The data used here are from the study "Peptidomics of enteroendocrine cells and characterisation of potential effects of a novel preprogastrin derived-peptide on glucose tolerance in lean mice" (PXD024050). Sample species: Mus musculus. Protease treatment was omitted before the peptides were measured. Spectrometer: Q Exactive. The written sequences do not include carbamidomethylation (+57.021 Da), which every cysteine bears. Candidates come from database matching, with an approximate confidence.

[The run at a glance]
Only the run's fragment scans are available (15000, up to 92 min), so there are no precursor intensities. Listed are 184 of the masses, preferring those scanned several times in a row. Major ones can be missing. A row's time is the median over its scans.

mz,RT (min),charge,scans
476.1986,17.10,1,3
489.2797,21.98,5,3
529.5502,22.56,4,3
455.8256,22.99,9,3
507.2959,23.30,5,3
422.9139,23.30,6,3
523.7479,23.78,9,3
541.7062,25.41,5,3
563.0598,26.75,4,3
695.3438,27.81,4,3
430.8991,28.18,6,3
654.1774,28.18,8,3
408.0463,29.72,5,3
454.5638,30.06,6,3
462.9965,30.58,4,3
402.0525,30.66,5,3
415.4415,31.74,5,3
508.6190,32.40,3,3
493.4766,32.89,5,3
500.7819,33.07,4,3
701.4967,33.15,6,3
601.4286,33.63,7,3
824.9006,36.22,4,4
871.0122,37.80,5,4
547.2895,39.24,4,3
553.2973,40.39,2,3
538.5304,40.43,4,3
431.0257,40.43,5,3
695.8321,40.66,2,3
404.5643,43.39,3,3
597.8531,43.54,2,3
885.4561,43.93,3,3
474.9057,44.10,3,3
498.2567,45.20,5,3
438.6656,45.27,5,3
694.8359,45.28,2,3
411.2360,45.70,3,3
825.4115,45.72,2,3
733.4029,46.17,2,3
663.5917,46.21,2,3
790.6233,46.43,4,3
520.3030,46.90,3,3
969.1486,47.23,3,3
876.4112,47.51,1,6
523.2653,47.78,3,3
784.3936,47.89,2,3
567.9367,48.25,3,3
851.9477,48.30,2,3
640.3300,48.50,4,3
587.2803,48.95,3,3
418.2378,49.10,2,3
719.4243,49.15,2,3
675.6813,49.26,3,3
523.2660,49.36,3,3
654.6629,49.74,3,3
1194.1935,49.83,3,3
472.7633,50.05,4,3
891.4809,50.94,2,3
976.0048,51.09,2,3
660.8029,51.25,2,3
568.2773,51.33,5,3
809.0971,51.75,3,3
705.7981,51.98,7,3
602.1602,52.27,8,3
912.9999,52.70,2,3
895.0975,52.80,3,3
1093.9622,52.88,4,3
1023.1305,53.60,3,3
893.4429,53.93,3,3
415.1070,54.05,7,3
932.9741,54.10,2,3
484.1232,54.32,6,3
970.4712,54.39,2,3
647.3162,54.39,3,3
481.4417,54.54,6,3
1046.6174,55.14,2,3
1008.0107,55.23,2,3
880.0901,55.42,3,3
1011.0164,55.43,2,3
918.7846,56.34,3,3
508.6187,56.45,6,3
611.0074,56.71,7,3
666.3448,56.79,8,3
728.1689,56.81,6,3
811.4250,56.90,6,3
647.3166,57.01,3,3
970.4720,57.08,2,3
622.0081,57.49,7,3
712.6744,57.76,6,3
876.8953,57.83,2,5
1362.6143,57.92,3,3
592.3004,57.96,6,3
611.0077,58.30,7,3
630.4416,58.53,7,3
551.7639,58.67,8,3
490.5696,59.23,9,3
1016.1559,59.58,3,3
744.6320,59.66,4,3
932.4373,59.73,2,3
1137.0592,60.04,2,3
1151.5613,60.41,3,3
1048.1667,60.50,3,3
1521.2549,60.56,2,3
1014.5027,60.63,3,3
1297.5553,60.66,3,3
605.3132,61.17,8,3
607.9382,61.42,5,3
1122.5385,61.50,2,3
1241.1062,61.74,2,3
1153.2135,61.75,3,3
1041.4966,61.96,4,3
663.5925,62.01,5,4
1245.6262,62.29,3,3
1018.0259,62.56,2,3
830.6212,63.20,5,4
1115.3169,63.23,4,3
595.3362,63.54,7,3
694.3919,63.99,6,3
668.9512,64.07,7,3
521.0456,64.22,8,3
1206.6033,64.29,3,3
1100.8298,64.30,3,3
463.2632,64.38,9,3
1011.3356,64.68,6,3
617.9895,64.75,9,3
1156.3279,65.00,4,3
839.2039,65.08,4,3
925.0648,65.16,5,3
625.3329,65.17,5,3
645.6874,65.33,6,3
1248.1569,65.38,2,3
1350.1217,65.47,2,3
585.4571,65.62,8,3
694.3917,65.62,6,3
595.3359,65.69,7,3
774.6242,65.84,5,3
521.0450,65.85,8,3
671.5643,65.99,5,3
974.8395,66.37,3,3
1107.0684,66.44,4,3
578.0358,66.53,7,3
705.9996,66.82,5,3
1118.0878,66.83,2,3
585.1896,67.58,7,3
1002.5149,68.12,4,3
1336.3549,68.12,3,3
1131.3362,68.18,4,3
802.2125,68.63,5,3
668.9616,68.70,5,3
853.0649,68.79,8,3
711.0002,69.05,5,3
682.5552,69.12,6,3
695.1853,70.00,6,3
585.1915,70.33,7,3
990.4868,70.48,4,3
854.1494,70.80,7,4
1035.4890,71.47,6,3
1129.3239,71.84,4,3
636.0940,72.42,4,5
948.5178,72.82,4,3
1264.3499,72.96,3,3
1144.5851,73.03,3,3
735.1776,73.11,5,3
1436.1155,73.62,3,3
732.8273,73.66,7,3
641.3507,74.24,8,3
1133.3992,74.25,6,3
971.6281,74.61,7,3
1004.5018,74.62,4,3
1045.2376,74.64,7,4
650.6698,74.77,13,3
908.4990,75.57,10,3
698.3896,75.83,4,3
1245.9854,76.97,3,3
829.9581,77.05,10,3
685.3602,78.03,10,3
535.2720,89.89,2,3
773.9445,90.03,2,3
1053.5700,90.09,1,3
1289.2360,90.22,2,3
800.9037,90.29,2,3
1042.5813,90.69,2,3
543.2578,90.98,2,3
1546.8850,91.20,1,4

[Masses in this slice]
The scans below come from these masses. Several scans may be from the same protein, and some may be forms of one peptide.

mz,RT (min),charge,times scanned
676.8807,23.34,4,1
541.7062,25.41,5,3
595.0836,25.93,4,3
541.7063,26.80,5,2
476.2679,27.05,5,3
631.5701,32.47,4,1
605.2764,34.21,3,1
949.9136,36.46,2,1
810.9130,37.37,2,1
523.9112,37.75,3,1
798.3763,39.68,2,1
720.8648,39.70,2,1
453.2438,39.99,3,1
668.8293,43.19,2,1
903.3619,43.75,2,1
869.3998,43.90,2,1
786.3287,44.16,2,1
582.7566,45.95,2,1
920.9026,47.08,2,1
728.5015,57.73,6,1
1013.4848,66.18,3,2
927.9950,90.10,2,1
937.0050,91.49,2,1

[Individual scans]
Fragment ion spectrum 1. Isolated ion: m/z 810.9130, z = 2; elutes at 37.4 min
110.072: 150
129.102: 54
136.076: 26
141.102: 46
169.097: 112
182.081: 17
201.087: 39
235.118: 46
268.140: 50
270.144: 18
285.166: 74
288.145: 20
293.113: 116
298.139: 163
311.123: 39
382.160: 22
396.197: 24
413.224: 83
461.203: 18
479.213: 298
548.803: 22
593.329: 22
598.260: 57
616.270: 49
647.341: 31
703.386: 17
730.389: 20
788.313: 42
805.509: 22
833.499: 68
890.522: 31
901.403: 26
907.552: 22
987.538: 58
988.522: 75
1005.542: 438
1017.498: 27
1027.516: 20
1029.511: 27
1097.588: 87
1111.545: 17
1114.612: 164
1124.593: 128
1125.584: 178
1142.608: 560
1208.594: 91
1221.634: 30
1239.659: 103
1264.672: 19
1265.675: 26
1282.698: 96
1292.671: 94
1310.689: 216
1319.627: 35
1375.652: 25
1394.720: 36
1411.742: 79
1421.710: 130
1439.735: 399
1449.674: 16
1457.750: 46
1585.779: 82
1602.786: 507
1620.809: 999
Sequence: QRQPPLLGDHPAEY
Confidence: high, 99%
Protein: Heterogeneous nuclear ribonucleoprotein L (Hnrnpl, Q8R081)
Assigned peaks: imm(H) at 110.072; imm(Y) at 136.076; internal PA-CO at 141.102; internal PA at 169.097; y1 at 182.081; internal AE at 201.087; internal HP at 235.118; b2-NH3 at 268.140; b2 at 285.166; y2-H2O at 293.113; internal PAE at 298.139; y2 at 311.123; y3 at 382.160; b3-NH3 at 396.197; b3 at 413.224; y4-H2O at 461.203; y4 at 479.213; internal PPLLGD at 593.329; y5-H2O at 598.260; y5 at 616.270; b12-NH3 2+ at 647.341; b6-NH3 at 703.386; y7 at 788.313; b7 at 833.499; b8 at 890.522; y8 at 901.403; b9-H2O at 987.538; b9-NH3 at 988.522; b9 at 1005.542; y10 at 1111.545; a10 at 1114.612; b10-H2O at 1124.593; b10-NH3 at 1125.584; b10 at 1142.608; y11 at 1208.594; b11-H2O at 1221.634; b11 at 1239.659; a12 at 1282.698; b12-H2O at 1292.671; b12 at 1310.689; y12-NH3 at 1319.627; a13 at 1411.742; b13 at 1439.735; parent at 1620.809

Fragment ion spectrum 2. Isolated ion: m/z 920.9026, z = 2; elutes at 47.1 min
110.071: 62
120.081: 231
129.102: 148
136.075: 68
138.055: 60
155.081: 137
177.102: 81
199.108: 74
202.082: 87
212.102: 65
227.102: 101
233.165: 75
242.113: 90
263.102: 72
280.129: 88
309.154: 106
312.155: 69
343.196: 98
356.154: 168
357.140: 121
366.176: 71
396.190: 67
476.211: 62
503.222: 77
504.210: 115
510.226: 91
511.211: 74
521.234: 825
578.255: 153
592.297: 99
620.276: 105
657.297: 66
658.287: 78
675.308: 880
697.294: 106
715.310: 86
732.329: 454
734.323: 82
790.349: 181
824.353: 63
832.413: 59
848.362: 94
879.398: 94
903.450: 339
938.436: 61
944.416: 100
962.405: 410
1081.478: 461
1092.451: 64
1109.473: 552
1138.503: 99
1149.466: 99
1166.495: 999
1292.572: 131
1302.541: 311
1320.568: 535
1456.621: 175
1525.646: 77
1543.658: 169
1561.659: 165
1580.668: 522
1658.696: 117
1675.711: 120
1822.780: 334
Sequence: GFGDSRGGGGNFGPGPGSNF
Confidence: high, 99%
Protein: Heterogeneous nuclear ribonucleoproteins A2/B1 (Hnrnpa2b1, O88569)
Assigned peaks: imm(F) at 120.081; internal GP at 155.081; a2 at 177.102; internal SN at 202.082; internal GPG at 212.102; internal PGS at 242.113; y2-NH3 at 263.102; y2 at 280.129; internal GPGP at 309.154; internal PGSN at 356.154; internal PGPGS at 396.190; y5-H2O at 503.222; y5-NH3 at 504.210; internal PGPGSN at 510.226; y5 at 521.234; y6 at 578.255; b6 at 620.276; y7-H2O at 657.297; y7-NH3 at 658.287; y7 at 675.308; y8-NH3 at 715.310; y8 at 732.329; b8 at 734.323; y17 2+ at 790.349; b10 at 848.362; y9 at 879.398; b11 at 962.405; a12 at 1081.478; b12-NH3 at 1092.451; b12 at 1109.473; a13 at 1138.503; b13-NH3 at 1149.466; b13 at 1166.495; a15 at 1292.572; b15 at 1320.568; b17-H2O at 1456.621; b18-H2O at 1543.658; b19-NH3 at 1658.696; b19 at 1675.711

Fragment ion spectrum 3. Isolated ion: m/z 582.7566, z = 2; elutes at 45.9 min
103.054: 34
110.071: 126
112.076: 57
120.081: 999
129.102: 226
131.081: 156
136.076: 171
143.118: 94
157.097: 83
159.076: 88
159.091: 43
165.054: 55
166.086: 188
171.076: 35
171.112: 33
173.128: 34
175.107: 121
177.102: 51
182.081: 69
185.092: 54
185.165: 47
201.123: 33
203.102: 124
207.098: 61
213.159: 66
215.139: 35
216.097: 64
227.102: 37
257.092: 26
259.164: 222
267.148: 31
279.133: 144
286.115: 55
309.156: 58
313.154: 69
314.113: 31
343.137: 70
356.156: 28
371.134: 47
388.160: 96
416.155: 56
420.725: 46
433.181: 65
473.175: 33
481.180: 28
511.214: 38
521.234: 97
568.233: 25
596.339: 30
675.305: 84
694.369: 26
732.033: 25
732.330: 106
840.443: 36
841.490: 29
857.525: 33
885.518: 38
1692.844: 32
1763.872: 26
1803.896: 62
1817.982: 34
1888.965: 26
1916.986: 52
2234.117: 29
Compared with scan 2, this peptide measures about 676.29 Da lighter. Recurring here: that scan's y5, y7 and y8. Shifted by that mass: scan 2's b11 to 286.115 (b4 here), b12 to 433.181 (b5 here).
Sequence: GGGNFGPGPGSNF
Confidence: fairly high, 90%
Protein: Heterogeneous nuclear ribonucleoproteins A2/B1 (Hnrnpa2b1, O88569)
Assigned peaks: imm(F) at 120.081; y1 at 166.086; b4 at 286.115; internal GPGP at 309.156; internal PGSN at 356.156; b5-NH3 at 416.155; b5 at 433.181; b6-NH3 at 473.175; y5 at 521.234; y7 at 675.305; y8 at 732.330

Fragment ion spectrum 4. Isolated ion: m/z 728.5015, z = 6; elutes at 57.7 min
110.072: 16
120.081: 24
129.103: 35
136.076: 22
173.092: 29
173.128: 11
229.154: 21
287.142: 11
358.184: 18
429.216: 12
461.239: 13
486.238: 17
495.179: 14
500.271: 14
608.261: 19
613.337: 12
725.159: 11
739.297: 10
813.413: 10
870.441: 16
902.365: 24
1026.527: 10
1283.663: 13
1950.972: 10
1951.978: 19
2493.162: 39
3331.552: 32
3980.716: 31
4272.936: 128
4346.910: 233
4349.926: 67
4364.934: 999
Sequence: no peptide assigned

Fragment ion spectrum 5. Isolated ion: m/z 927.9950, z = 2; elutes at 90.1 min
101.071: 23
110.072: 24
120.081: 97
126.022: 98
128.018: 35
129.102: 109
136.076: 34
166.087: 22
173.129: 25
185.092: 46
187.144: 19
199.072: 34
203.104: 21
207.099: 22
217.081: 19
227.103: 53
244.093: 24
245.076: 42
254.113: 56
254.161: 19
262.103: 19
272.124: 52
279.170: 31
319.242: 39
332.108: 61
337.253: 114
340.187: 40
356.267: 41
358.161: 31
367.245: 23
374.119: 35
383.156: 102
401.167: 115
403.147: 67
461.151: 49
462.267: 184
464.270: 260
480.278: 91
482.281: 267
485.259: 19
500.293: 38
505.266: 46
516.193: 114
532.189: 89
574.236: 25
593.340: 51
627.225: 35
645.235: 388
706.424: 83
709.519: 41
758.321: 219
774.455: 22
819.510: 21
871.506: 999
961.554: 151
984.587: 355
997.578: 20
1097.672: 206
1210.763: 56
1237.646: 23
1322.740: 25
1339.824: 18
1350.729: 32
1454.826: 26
Sequence: [+42.0106]-AASEDELLLPRLPELF
Confidence: high, 99%
Protein: Immunoglobulin-binding protein 1 (Igbp1, Q61249)
Assigned peaks: imm(F) at 120.081; y1 at 166.087; b2 at 185.092; internal SE-H2O at 199.072; internal SE at 217.081; internal PE at 227.103; internal ED at 245.076; b3-H2O at 254.113; internal PR at 254.161; b3 at 272.124; y2 at 279.170; internal SED at 332.108; internal LPE at 340.187; internal DEL at 358.161; internal LPR at 367.245; internal EDE at 374.119; b4-H2O at 383.156; b4 at 401.167; internal ASED at 403.147; internal SEDE at 461.151; y4 at 505.266; b5 at 516.193; internal PRLPE at 593.340; b6-H2O at 627.225; b6 at 645.235; internal PRLPEL at 706.424; b7 at 758.321; y6 at 774.455; y7 at 871.506; y8 at 984.587; y9 at 1097.672; y10 at 1210.763; b11 at 1237.646; a12 at 1322.740; b12 at 1350.729; y12 at 1454.826

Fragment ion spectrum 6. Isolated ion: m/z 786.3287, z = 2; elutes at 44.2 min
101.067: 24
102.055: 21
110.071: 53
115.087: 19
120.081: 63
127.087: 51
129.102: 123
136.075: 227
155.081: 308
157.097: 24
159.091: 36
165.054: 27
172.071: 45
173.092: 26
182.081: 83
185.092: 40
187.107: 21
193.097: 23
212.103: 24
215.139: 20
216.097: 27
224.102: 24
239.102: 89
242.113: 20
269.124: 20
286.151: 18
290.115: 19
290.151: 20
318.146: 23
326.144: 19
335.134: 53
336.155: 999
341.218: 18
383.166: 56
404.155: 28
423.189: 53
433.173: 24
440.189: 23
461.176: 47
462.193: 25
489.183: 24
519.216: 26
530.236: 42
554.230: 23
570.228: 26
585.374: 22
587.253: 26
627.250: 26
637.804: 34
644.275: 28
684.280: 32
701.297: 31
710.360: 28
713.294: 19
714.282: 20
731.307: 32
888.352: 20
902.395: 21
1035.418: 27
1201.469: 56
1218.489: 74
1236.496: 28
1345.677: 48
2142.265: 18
Sequence: NGYGGGPGGGNFGGSPGY
Confidence: fairly high, 90%
Protein: Heterogeneous nuclear ribonucleoproteins A2/B1 (Hnrnpa2b1, O88569)
Assigned peaks: imm(F) at 120.081; internal GP-CO at 127.087; imm(Y) at 136.075; internal GP at 155.081; internal SP-CO at 157.097; b2 at 172.071; y1 at 182.081; internal SP at 185.092; internal GGP at 212.103; internal GSP-H2O at 224.102; y2 at 239.102; internal GSP at 242.113; internal GGGP at 269.124; y3-H2O at 318.146; b3 at 335.134; y3 at 336.155; internal PGGGN at 383.166; y4 at 423.189; y5-H2O at 462.193; y6-H2O at 519.216; internal PGGGNF at 530.236; b11 at 888.352; b12 at 1035.418; b15-H2O at 1218.489; b15 at 1236.496

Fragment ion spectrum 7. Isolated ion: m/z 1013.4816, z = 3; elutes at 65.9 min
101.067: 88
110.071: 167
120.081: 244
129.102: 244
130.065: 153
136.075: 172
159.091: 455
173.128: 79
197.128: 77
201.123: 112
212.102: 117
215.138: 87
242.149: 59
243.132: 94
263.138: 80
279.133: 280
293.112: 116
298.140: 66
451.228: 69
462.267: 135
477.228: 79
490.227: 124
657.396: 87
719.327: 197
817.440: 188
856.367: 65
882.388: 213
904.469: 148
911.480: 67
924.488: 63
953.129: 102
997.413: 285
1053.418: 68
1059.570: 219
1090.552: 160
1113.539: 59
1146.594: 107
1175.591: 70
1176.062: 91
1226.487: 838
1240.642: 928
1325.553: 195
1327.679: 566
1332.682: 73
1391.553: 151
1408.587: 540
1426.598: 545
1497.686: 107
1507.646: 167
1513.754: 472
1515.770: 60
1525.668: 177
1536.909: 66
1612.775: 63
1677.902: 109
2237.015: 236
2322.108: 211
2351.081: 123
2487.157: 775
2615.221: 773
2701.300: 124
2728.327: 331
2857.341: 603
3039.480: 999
Sequence: [+42.0106]-MFRNQYDNDVTVWSPQGRIHQIEY
Confidence: high, 99%
Protein: Proteasome subunit alpha type-1 (Psma1, Q9R1P4)
Assigned peaks: imm(H) at 110.071; imm(F) at 120.081; imm(Y) at 136.075; imm(W) at 159.091; internal VT-CO at 173.128; internal VT at 201.123; internal IE-CO at 215.138; internal QI at 242.149; internal IE at 243.132; y2-H2O at 293.112; b3 at 477.228; b5 at 719.327; b6 at 882.388; b7 at 997.413; b9 at 1226.487; y10 at 1240.642; b10 at 1325.553; y11 at 1327.679; b11-H2O at 1408.587; b11 at 1426.598; b12-H2O at 1507.646; y12 at 1513.754; b12 at 1525.668; b18 at 2237.015; b20 at 2487.157; b21 at 2615.221; b22 at 2728.327; b23 at 2857.341

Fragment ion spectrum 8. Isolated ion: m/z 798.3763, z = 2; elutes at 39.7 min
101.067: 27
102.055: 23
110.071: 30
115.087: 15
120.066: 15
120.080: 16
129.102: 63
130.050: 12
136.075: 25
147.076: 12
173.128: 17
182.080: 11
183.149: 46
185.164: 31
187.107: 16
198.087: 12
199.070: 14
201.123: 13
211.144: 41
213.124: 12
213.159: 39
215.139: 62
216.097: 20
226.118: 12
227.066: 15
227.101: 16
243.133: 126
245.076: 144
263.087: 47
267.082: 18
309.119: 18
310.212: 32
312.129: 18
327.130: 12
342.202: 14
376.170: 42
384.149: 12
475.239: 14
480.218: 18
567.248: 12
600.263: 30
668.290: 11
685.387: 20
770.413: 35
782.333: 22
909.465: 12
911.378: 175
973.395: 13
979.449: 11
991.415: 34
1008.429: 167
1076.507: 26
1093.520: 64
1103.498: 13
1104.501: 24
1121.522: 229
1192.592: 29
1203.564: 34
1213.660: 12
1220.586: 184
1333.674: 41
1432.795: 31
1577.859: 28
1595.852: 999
Sequence: SSHPASTNEPIVLED
Confidence: high, 99%
Protein: Metastasis-associated protein MTA2 (Mta2, Q9R190)
Assigned peaks: imm(E) at 102.055; imm(H) at 110.071; a2 at 147.076; y2-H2O at 245.076; y2 at 263.087; internal PIV at 310.212; b3 at 312.129; internal VLE at 342.202; y3 at 376.170; y4 at 475.239; b5 at 480.218; b6 at 567.248; internal PASTNE at 600.263; b7 at 668.290; y6 at 685.387; b8 at 782.333; b9 at 911.378; b10-NH3 at 991.415; b10 at 1008.429; a11 at 1093.520; b11-H2O at 1103.498; b11-NH3 at 1104.501; b11 at 1121.522; a12 at 1192.592; b12-NH3 at 1203.564; b12 at 1220.586; b13 at 1333.674

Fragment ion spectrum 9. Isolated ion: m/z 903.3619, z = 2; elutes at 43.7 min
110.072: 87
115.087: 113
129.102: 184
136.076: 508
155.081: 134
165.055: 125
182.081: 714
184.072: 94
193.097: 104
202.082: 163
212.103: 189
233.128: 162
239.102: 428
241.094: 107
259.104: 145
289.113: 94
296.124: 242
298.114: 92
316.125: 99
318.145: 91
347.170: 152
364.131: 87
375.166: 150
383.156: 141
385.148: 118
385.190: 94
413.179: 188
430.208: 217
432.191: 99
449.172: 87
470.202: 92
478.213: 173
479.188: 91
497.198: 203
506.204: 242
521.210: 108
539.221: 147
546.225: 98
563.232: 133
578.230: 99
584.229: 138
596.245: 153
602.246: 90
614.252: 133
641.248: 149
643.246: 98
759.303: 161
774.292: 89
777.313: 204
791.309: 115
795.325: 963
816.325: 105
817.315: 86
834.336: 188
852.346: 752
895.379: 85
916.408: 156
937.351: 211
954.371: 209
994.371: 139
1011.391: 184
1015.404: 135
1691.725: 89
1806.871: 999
Sequence: MGGPYGGGNYGPGGSGGSGGY
Confidence: high, 99%
Protein: Heterogeneous nuclear ribonucleoproteins A2/B1 (Hnrnpa2b1, O88569)
Assigned peaks: imm(Y) at 136.076; internal GP at 155.081; y1 at 182.081; internal GGS-H2O at 184.072; internal GGS at 202.082; internal GGP at 212.103; y2 at 239.102; internal GGSG at 259.104; internal SGGS at 289.113; y3 at 296.124; internal GPY at 318.145; internal GGPY at 375.166; y4 at 383.156; internal PGGSGG at 413.179; a5 at 478.213; y6-H2O at 479.188; y6 at 497.198; b5 at 506.204; internal PYGGGN at 546.225; b6 at 563.232; y7 at 584.229; b7-H2O at 602.246; y8 at 641.248; b9-NH3 at 774.292; y10-H2O at 777.313; b9 at 791.309; y10 at 795.325; y11-H2O at 834.336; y11 at 852.346; b10-NH3 at 937.351; b10 at 954.371; b11-NH3 at 994.371; b11 at 1011.391; y12 at 1015.404

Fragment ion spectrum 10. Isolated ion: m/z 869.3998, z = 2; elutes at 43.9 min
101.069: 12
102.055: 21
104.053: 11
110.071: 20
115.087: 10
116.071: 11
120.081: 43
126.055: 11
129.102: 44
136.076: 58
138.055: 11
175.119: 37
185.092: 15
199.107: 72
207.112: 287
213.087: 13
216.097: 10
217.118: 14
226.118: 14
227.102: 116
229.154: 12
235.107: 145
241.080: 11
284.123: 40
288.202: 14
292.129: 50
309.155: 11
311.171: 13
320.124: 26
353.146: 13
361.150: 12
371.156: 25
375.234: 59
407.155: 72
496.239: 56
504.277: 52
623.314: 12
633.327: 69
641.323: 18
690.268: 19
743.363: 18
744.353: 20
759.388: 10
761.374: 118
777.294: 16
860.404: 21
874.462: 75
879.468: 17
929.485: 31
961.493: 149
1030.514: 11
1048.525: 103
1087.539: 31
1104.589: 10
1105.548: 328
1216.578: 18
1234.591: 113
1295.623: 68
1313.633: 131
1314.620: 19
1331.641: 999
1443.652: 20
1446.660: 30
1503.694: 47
Sequence: SFGDPEGSSLQEESLR
Confidence: high, 99%
Protein: Alpha-defensin 9 (Defa9, P50707) (or a close relative)
Assigned peaks: imm(E) at 102.055; imm(F) at 120.081; y1 at 175.119; internal DP-CO at 185.092; internal PE-CO at 199.107; a2 at 207.112; internal DP at 213.087; internal PE at 227.102; b2 at 235.107; internal PEG at 284.123; y2 at 288.202; b3 at 292.129; internal FGD at 320.124; internal PEGS at 371.156; y3 at 375.234; b4 at 407.155; y4 at 504.277; b7 at 690.268; y6-H2O at 743.363; y6-NH3 at 744.353; y6 at 761.374; y7 at 874.462; y8 at 961.493; y9-H2O at 1030.514; y9 at 1048.525; y10-H2O at 1087.539; y10 at 1105.548; y11-H2O at 1216.578; y11 at 1234.591; y12-H2O at 1313.633; y12-NH3 at 1314.620; y12 at 1331.641; y13 at 1446.660; y14 at 1503.694

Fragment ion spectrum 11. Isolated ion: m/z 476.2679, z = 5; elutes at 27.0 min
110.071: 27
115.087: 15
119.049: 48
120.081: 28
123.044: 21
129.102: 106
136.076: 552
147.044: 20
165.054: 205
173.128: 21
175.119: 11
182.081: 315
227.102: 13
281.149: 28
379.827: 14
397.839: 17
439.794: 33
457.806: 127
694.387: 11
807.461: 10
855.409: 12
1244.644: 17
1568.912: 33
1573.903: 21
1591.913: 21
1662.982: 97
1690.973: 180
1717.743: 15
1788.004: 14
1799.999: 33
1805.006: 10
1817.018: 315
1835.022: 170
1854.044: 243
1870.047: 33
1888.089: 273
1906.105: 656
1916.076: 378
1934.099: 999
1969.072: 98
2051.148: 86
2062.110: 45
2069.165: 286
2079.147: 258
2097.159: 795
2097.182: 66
Sequence: KDGKKRKRSRKESYSVYVY
Confidence: low, 60%
Protein: Histone H2B type 1-C/E/G (H2bc4, Q6ZWY9) (or a close relative), if the peptide is right
Assigned peaks: imm(Y) at 136.076; y1 at 182.081; b2-NH3 at 227.102; y2 at 281.149; b15-H2O at 1817.018; b15 at 1835.022; a16 at 1906.105; b16-H2O at 1916.076; b16 at 1934.099; a17 at 2069.165; b17-H2O at 2079.147; b17 at 2097.159

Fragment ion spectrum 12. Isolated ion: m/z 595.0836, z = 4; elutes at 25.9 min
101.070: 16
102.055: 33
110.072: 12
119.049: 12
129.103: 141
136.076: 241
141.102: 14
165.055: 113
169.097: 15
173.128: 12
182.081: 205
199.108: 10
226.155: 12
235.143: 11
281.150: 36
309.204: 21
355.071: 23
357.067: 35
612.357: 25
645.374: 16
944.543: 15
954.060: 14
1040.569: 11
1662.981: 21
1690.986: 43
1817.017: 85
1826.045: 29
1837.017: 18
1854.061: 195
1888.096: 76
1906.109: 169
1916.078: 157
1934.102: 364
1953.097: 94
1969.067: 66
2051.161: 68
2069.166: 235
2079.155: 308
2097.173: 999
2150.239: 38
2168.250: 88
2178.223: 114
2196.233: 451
Sequence: KDGKKRKRSRKESYSVYVY
Confidence: low, 60%
Protein: Histone H2B type 1-C/E/G (H2bc4, Q6ZWY9) (or a close relative), if the peptide is right
Assigned peaks: imm(E) at 102.055; imm(Y) at 136.076; y1 at 182.081; y2 at 281.150; b15 3+ at 612.357; b16 3+ at 645.374; b17-NH3 2+ at 1040.569; b15-H2O at 1817.017; a16 at 1906.109; b16-H2O at 1916.078; b16 at 1934.102; a17 at 2069.166; b17-H2O at 2079.155; b17 at 2097.173; a18 at 2168.250; b18-H2O at 2178.223; b18 at 2196.233

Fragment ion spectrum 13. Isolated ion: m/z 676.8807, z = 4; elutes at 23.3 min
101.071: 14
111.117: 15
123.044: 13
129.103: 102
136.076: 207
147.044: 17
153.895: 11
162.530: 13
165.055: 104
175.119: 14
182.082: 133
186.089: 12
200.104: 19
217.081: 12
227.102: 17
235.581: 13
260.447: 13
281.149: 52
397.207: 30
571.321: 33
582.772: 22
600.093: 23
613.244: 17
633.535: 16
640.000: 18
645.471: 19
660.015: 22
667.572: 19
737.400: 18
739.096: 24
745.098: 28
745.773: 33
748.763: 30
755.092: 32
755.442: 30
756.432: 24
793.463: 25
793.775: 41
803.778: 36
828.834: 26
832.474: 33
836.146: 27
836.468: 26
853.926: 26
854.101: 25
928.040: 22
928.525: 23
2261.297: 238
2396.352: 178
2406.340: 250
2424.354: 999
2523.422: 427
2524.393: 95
Sequence: AQKKDGKKRKRSRKESYSVYVY
Confidence: fairly high, 90%
Protein: Histone H2B type 1-C/E/G (H2bc4, Q6ZWY9) (or a close relative)
Assigned peaks: imm(Q) at 101.071; imm(Y) at 136.076; y1 at 182.082; b2 at 200.104; internal ES at 217.081; y2 at 281.149; b5 at 571.321; b7 at 756.432; b19 at 2261.297; a20 at 2396.352; b20-H2O at 2406.340; b20 at 2424.354; b21 at 2523.422

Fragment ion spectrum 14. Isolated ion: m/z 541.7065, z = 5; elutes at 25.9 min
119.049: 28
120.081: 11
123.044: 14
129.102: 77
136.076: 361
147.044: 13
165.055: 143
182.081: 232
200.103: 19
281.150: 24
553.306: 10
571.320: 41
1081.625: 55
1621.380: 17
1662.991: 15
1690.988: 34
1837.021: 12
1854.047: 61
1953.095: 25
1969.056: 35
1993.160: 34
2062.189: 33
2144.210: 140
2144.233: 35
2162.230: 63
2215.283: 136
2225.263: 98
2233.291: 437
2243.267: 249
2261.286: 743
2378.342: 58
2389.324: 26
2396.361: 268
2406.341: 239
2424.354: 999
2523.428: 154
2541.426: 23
The same neutral mass as scan 13, at another charge, but 3 min later. Shared peaks include scan 13's b2, b5, b19, b20, b21, y1 and y2.
Sequence: AQKKDGKKRKRSRKESYSVYVY
Confidence: fairly high, 90%
Protein: Histone H2B type 1-C/E/G (H2bc4, Q6ZWY9) (or a close relative)
Assigned peaks: imm(Y) at 136.076; y1 at 182.081; b2 at 200.103; y2 at 281.150; b5-H2O at 553.306; b5 at 571.320; b18 2+ at 1081.625; b18-H2O at 2144.210; b18 at 2162.230; a19 at 2233.291; b19-H2O at 2243.267; b19 at 2261.286; a20 at 2396.361; b20-H2O at 2406.341; b20 at 2424.354; b21 at 2523.428

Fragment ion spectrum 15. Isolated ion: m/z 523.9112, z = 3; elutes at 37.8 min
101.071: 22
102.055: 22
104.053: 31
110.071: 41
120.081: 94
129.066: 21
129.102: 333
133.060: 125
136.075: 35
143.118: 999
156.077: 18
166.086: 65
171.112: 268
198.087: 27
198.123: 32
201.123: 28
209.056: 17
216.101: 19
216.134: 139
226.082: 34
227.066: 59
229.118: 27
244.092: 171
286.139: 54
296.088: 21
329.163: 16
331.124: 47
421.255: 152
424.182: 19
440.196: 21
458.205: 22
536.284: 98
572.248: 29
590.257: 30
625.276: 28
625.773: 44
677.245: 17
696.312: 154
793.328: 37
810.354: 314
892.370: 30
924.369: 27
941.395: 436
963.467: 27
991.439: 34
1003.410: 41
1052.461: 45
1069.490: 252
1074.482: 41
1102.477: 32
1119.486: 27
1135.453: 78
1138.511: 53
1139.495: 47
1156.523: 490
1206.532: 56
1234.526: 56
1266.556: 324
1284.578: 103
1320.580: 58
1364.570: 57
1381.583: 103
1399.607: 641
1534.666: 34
Sequence: GLDQSKMNCDRVF
Confidence: high, 99%
Protein: Heterogeneous nuclear ribonucleoprotein L (Hnrnpl, Q8R081)
Assigned peaks: imm(Q) at 101.071; imm(M) at 104.053; imm(F) at 120.081; a2 at 143.118; y1 at 166.086; b2 at 171.112; internal SK-H2O at 198.123; internal LD-CO at 201.123; internal SK at 216.134; internal LD at 229.118; internal DQ at 244.092; b3 at 286.139; internal DQS at 331.124; y3 at 421.255; y4 at 536.284; y5 at 696.312; y6-NH3 at 793.328; y6 at 810.354; y7-NH3 at 924.369; y7 at 941.395; y8-NH3 at 1052.461; y8 at 1069.490; y9-H2O at 1138.511; y9-NH3 at 1139.495; y9 at 1156.523; y10 at 1284.578; y11 at 1399.607

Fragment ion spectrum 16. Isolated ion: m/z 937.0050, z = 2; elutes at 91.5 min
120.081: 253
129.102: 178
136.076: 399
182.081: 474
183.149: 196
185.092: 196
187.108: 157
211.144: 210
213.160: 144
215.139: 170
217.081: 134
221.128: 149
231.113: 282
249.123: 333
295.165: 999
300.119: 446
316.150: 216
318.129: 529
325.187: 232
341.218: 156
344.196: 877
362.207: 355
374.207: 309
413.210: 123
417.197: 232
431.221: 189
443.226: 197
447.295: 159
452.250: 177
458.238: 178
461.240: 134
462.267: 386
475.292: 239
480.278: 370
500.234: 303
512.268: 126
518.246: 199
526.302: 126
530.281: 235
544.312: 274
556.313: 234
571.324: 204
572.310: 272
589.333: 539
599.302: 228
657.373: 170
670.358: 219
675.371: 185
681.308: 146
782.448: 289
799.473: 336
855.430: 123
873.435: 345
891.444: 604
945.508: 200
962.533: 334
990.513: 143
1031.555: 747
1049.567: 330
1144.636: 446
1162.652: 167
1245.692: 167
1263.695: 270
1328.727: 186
Sequence: FTILNPIYSITTDVLY
Confidence: high, 99%
Protein: Heterogeneous nuclear ribonucleoprotein L (Hnrnpl, Q8R081)
Assigned peaks: imm(F) at 120.081; imm(Y) at 136.076; y1 at 182.081; internal PI-CO at 183.149; internal PI at 211.144; internal VL at 213.160; internal TI at 215.139; internal TD at 217.081; a2 at 221.128; b2-H2O at 231.113; b2 at 249.123; y2 at 295.165; internal TTD-H2O at 300.119; internal TDV at 316.150; internal TTD at 318.129; internal LNP at 325.187; internal ILN at 341.218; b3-H2O at 344.196; b3 at 362.207; internal PIY at 374.207; internal TTDV at 417.197; a4 at 447.295; internal PIYS at 461.240; b4 at 475.292; b5-H2O at 571.324; b5-NH3 at 572.310; b5 at 589.333; internal PIYSIT at 675.371; b7-NH3 at 782.448; b7 at 799.473; b8-NH3 at 945.508; b8 at 962.533; b9-H2O at 1031.555; b9 at 1049.567; b10-H2O at 1144.636; b10 at 1162.652; b11-H2O at 1245.692; b11 at 1263.695

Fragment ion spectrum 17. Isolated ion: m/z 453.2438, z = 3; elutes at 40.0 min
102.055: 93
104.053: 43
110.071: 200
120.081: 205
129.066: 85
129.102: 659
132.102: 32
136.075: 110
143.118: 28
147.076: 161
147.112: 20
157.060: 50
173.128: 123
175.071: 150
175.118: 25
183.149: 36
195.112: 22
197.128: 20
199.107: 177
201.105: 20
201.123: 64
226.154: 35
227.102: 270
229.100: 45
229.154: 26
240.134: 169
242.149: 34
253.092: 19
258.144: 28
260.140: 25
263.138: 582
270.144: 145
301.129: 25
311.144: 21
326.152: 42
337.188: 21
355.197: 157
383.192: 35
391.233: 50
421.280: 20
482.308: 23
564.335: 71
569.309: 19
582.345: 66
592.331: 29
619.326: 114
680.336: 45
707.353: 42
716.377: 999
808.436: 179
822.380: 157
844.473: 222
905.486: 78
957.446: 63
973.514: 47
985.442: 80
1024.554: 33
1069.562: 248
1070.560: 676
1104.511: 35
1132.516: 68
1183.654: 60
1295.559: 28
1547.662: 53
Sequence: SSLPEKPPMKPF
Confidence: high, 99%
Protein: Immunoglobulin-binding protein 1 (Igbp1, Q61249)
Assigned peaks: imm(E) at 102.055; imm(M) at 104.053; imm(F) at 120.081; a2 at 147.076; b2-H2O at 157.060; internal SL-CO at 173.128; b2 at 175.071; internal PP at 195.112; internal PE-CO at 199.107; internal PM-CO at 201.105; internal SL at 201.123; internal KP at 226.154; internal PE at 227.102; internal PM at 229.100; internal EK-H2O at 240.134; internal EK at 258.144; internal MK at 260.140; y2 at 263.138; b3-H2O at 270.144; internal PPM at 326.152; internal PEK-H2O at 337.188; internal PEK at 355.197; y3 at 391.233; y10 2+ at 592.331; y5 at 619.326; y6 at 716.377; y7 at 844.473; y8 at 973.514; y9 at 1070.560; y10 at 1183.654

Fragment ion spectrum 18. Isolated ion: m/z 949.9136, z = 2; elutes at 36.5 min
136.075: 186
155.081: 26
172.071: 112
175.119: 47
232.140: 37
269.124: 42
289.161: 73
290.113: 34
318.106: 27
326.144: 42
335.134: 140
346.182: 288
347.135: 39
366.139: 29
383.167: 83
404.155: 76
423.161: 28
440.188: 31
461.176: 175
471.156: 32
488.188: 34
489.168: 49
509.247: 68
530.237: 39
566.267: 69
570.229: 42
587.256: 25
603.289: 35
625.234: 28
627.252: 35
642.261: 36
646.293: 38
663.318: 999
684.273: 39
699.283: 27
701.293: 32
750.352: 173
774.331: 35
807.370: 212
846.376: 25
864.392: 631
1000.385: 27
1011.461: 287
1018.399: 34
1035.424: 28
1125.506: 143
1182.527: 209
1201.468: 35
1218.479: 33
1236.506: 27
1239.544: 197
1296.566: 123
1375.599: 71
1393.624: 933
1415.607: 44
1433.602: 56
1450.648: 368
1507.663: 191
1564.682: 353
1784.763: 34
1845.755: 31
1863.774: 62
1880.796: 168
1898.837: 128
Against scan 6, the neutral mass is about 327.17 Da heavier. Recurring here: scan 6's b2, b3, b12 and b15. Shifted by that mass: that scan's y1 to 509.247 (y5 here), y2 to 566.267 (y6 here), y3 to 663.318 (y7 here), y4 to 750.352 (y8 here).
Sequence: NGYGGGPGGGNFGGSPGYGGGR
Confidence: high, 99%
Protein: Heterogeneous nuclear ribonucleoproteins A2/B1 (Hnrnpa2b1, O88569)
Assigned peaks: imm(Y) at 136.075; internal GP at 155.081; b2 at 172.071; y1 at 175.119; y2 at 232.140; internal GGGP at 269.124; y3 at 289.161; b3-NH3 at 318.106; b3 at 335.134; y4 at 346.182; internal PGGGN at 383.167; b6-H2O at 488.188; b6-NH3 at 489.168; y5 at 509.247; internal PGGGNF at 530.237; y6 at 566.267; b8-H2O at 642.261; y7-NH3 at 646.293; y7 at 663.318; b9-H2O at 699.283; y8 at 750.352; y9 at 807.370; y10-H2O at 846.376; y10 at 864.392; y11 at 1011.461; b12-NH3 at 1018.399; b12 at 1035.424; y12 at 1125.506; y13 at 1182.527; b15-H2O at 1218.479; b15 at 1236.506; y14 at 1239.544; y15 at 1296.566; y16-H2O at 1375.599; y16 at 1393.624; y17-NH3 at 1433.602; y17 at 1450.648; y18 at 1507.663; y19 at 1564.682; y21 at 1784.763

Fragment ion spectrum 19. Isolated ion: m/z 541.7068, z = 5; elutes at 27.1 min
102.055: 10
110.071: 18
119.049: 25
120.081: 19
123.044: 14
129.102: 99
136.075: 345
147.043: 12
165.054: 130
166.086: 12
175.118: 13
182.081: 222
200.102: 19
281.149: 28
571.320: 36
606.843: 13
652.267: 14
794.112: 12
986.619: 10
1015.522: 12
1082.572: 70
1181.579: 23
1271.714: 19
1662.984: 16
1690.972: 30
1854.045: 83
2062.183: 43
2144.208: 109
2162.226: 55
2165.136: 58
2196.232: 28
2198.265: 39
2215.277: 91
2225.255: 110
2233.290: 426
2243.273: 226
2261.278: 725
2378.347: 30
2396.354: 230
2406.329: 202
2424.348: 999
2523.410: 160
Same precursor as scan 14. Shared peaks include that scan's b2, b5, b18, b19, b20, b21, y1 and y2.
Sequence: AQKKDGKKRKRSRKESYSVYVY
Confidence: fairly high, 90%
Protein: Histone H2B type 1-C/E/G (H2bc4, Q6ZWY9) (or a close relative)
Assigned peaks: imm(E) at 102.055; imm(Y) at 136.075; y1 at 182.081; b2 at 200.102; y2 at 281.149; b5 at 571.320; b18-H2O at 2144.208; b18 at 2162.226; a19 at 2233.290; b19-H2O at 2243.273; b19 at 2261.278; a20 at 2396.354; b20-H2O at 2406.329; b20 at 2424.348; b21 at 2523.410

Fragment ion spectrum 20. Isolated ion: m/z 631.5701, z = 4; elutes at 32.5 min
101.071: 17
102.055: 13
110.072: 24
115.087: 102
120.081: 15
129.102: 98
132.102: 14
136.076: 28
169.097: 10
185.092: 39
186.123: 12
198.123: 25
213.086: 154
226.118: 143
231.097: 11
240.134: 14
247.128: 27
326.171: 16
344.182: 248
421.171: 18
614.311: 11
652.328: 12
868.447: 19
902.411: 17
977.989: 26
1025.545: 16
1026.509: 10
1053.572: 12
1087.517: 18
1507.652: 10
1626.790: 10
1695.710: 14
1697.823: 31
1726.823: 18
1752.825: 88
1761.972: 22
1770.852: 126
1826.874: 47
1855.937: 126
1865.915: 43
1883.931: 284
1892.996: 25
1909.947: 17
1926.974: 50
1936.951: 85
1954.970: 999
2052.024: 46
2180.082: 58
Sequence: KEEEEEKGKPRAEETLAPQPDL
Confidence: fairly high, 90%
Protein: cGMP-inhibited 3',5'-cyclic phosphodiesterase 3A (Pde3a, Q9Z0X4)
Assigned peaks: imm(Q) at 101.071; imm(E) at 102.055; y1 at 132.102; internal AP at 169.097; b3-H2O 2+ at 185.092; internal KG at 186.123; internal PQ-CO at 198.123; internal PD at 213.086; internal PQ at 226.118; internal ET at 231.097; b2-H2O at 240.134; y2 at 247.128; y3-H2O at 326.171; y3 at 344.182; b17 3+ at 652.328; b7 at 902.411; b17 2+ at 977.989; b18 2+ at 1026.509; b9 at 1087.517; b15-H2O at 1752.825; b15 at 1770.852; a16 at 1855.937; b16-H2O at 1865.915; b16 at 1883.931; a17 at 1926.974; b17-H2O at 1936.951; b17 at 1954.970; b18 at 2052.024; b19 at 2180.082

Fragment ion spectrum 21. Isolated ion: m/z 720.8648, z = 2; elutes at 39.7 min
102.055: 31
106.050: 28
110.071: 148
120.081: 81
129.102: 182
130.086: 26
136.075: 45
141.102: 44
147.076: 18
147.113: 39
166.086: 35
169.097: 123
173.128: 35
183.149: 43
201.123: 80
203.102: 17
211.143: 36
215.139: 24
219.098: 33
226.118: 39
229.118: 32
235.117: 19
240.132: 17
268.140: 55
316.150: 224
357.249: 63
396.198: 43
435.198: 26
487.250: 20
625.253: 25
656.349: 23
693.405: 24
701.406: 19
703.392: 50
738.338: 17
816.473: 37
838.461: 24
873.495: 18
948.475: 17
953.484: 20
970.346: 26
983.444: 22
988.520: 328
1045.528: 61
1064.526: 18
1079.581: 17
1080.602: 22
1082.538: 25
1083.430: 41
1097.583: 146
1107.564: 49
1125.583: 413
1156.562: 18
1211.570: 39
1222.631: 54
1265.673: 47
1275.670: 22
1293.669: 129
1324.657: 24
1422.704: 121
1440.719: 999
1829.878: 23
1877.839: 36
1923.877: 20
Sequence: [-17.0265]-QRQPPLLGDHPAE
Confidence: high, 99%
Protein: Heterogeneous nuclear ribonucleoprotein L (Hnrnpl, Q8R081)
Assigned peaks: imm(E) at 102.055; imm(H) at 110.071; y2 at 219.098; b2 at 268.140; y3 at 316.150; b3 at 396.198; y4-H2O at 435.198; y6 at 625.253; y12-H2O 2+ at 656.349; b6 at 703.392; y7 at 738.338; b7 at 816.473; b8 at 873.495; y9 at 948.475; b9 at 988.520; y10 at 1045.528; a10 at 1097.583; b10-H2O at 1107.564; b10 at 1125.583; y11-NH3 at 1156.562; b11 at 1222.631; a12 at 1265.673; b12-H2O at 1275.670; b12 at 1293.669; parent at 1440.719

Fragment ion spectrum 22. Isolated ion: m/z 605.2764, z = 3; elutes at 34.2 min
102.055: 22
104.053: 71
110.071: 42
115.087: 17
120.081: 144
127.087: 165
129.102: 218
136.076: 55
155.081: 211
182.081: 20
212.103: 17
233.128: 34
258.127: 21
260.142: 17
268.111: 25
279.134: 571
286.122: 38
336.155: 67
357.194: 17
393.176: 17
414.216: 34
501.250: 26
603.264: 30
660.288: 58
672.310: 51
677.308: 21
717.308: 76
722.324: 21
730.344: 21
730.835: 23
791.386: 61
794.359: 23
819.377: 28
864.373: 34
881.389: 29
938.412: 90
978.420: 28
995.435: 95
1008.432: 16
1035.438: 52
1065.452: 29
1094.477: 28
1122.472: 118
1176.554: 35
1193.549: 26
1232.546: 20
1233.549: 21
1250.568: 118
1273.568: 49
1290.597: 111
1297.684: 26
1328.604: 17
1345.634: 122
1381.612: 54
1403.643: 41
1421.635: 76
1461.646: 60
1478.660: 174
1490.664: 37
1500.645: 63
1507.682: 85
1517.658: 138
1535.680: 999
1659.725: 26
Sequence: GPMKSGNFGGSRNMGGPY
Confidence: high, 99%
Protein: Heterogeneous nuclear ribonucleoproteins A2/B1 (Hnrnpa2b1, O88569)
Assigned peaks: imm(M) at 104.053; imm(F) at 120.081; a2 at 127.087; imm(Y) at 136.076; b2 at 155.081; y1 at 182.081; internal GGP at 212.103; a3 at 258.127; internal MK at 260.142; b3-H2O at 268.111; y2 at 279.134; b3 at 286.122; y3 at 336.155; internal PMK at 357.194; y4 at 393.176; b4 at 414.216; b5 at 501.250; b7 at 672.310; b15-H2O 2+ at 730.835; a8 at 791.386; y7 at 794.359; b8 at 819.377; y8 at 881.389; y9 at 938.412; y10 at 995.435; b12 at 1176.554; b13-NH3 at 1273.568; b13 at 1290.597; b14 at 1421.635; b15 at 1478.660; a16 at 1507.682; b16-H2O at 1517.658; b16 at 1535.680; y16 at 1659.725

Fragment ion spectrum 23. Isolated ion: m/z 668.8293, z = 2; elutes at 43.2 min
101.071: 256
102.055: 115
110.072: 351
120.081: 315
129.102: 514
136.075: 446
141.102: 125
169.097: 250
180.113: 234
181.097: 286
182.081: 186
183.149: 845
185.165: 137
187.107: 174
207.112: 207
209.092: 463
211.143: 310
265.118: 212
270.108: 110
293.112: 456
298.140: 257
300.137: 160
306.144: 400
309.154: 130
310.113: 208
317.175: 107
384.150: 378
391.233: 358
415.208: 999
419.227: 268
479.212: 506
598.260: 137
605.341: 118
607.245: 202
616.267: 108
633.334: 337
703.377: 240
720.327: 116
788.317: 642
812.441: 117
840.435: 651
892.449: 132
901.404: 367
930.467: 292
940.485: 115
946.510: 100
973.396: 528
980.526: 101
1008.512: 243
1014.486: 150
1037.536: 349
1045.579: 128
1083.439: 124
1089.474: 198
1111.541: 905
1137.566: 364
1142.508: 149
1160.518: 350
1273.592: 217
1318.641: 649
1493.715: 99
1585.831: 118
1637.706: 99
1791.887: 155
Compared with scan 1, this peptide measures about 284.17 Da lighter. Recurring here: scan 1's y1, y4, y5, y7, y8 and y10.
Sequence: QPPLLGDHPAEY
Confidence: high, 99%
Protein: Heterogeneous nuclear ribonucleoprotein L (Hnrnpl, Q8R081)
Assigned peaks: a1 at 101.071; imm(E) at 102.055; imm(H) at 110.072; imm(Y) at 136.075; y1 at 182.081; b2-NH3 at 209.092; y2-H2O at 293.112; internal PAE at 298.140; b3-NH3 at 306.144; internal GDH at 310.113; b4-NH3 at 419.227; y4 at 479.212; y5-H2O at 598.260; y5 at 616.267; internal PLLGDH at 633.334; b7-H2O at 703.377; y7 at 788.317; b8-H2O at 840.435; y8 at 901.404; y9 at 1014.486; y10 at 1111.541; b11-H2O at 1137.566

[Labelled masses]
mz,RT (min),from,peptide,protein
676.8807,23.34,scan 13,AQKKDGKKRKRSRKESYSVYVY,H2bc4 (or a close relative)
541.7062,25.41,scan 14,AQKKDGKKRKRSRKESYSVYVY,H2bc4 (or a close relative)
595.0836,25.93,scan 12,KDGKKRKRSRKESYSVYVY (uncertain),"H2bc4 (or a close relative), if the peptide is right"
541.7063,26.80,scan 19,AQKKDGKKRKRSRKESYSVYVY,H2bc4 (or a close relative)
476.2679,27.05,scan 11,KDGKKRKRSRKESYSVYVY (uncertain),"H2bc4 (or a close relative), if the peptide is right"
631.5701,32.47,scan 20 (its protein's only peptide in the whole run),KEEEEEKGKPRAEETLAPQPDL,Pde3a (rests on one peptide)
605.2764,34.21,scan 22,GPMKSGNFGGSRNMGGPY,Hnrnpa2b1
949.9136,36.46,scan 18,NGYGGGPGGGNFGGSPGYGGGR,Hnrnpa2b1
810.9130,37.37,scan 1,QRQPPLLGDHPAEY,Hnrnpl
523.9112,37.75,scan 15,GLDQSKMNCDRVF,Hnrnpl
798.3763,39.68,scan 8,SSHPASTNEPIVLED,Mta2
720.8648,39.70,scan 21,[-17.0265]-QRQPPLLGDHPAE,Hnrnpl
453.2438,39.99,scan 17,SSLPEKPPMKPF,Igbp1
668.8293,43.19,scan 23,QPPLLGDHPAEY,Hnrnpl
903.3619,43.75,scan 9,MGGPYGGGNYGPGGSGGSGGY,Hnrnpa2b1
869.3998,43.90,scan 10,SFGDPEGSSLQEESLR,Defa9 (or a close relative)
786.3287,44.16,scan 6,NGYGGGPGGGNFGGSPGY,Hnrnpa2b1
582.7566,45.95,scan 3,GGGNFGPGPGSNF,Hnrnpa2b1
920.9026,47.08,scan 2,GFGDSRGGGGNFGPGPGSNF,Hnrnpa2b1
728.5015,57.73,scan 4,no label,-
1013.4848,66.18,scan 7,[+42.0106]-MFRNQYDNDVTVWSPQGRIHQIEY,Psma1
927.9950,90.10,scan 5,[+42.0106]-AASEDELLLPRLPELF,Igbp1
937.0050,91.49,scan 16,FTILNPIYSITTDVLY,Hnrnpl

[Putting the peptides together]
- Scans 1, 15, 16, 21 and 23: 5 peptides of Heterogeneous nuclear ribonucleoprotein L (Hnrnpl, Q8R081). These scans cover residues 194-209, 301-314 and 385-397 of its 586 residues.
- Scans 2, 3, 6, 9, 18 and 22: 6 peptides of Heterogeneous nuclear ribonucleoproteins A2/B1 (Hnrnpa2b1, O88569). These scans cover residues 208-227, 245-266 and 314-347 of its 353 residues.
- Scans 5 and 17: 2 peptides of Immunoglobulin-binding protein 1 (Igbp1, Q61249). These scans cover residues 2-17 and 233-244 of its 340 residues.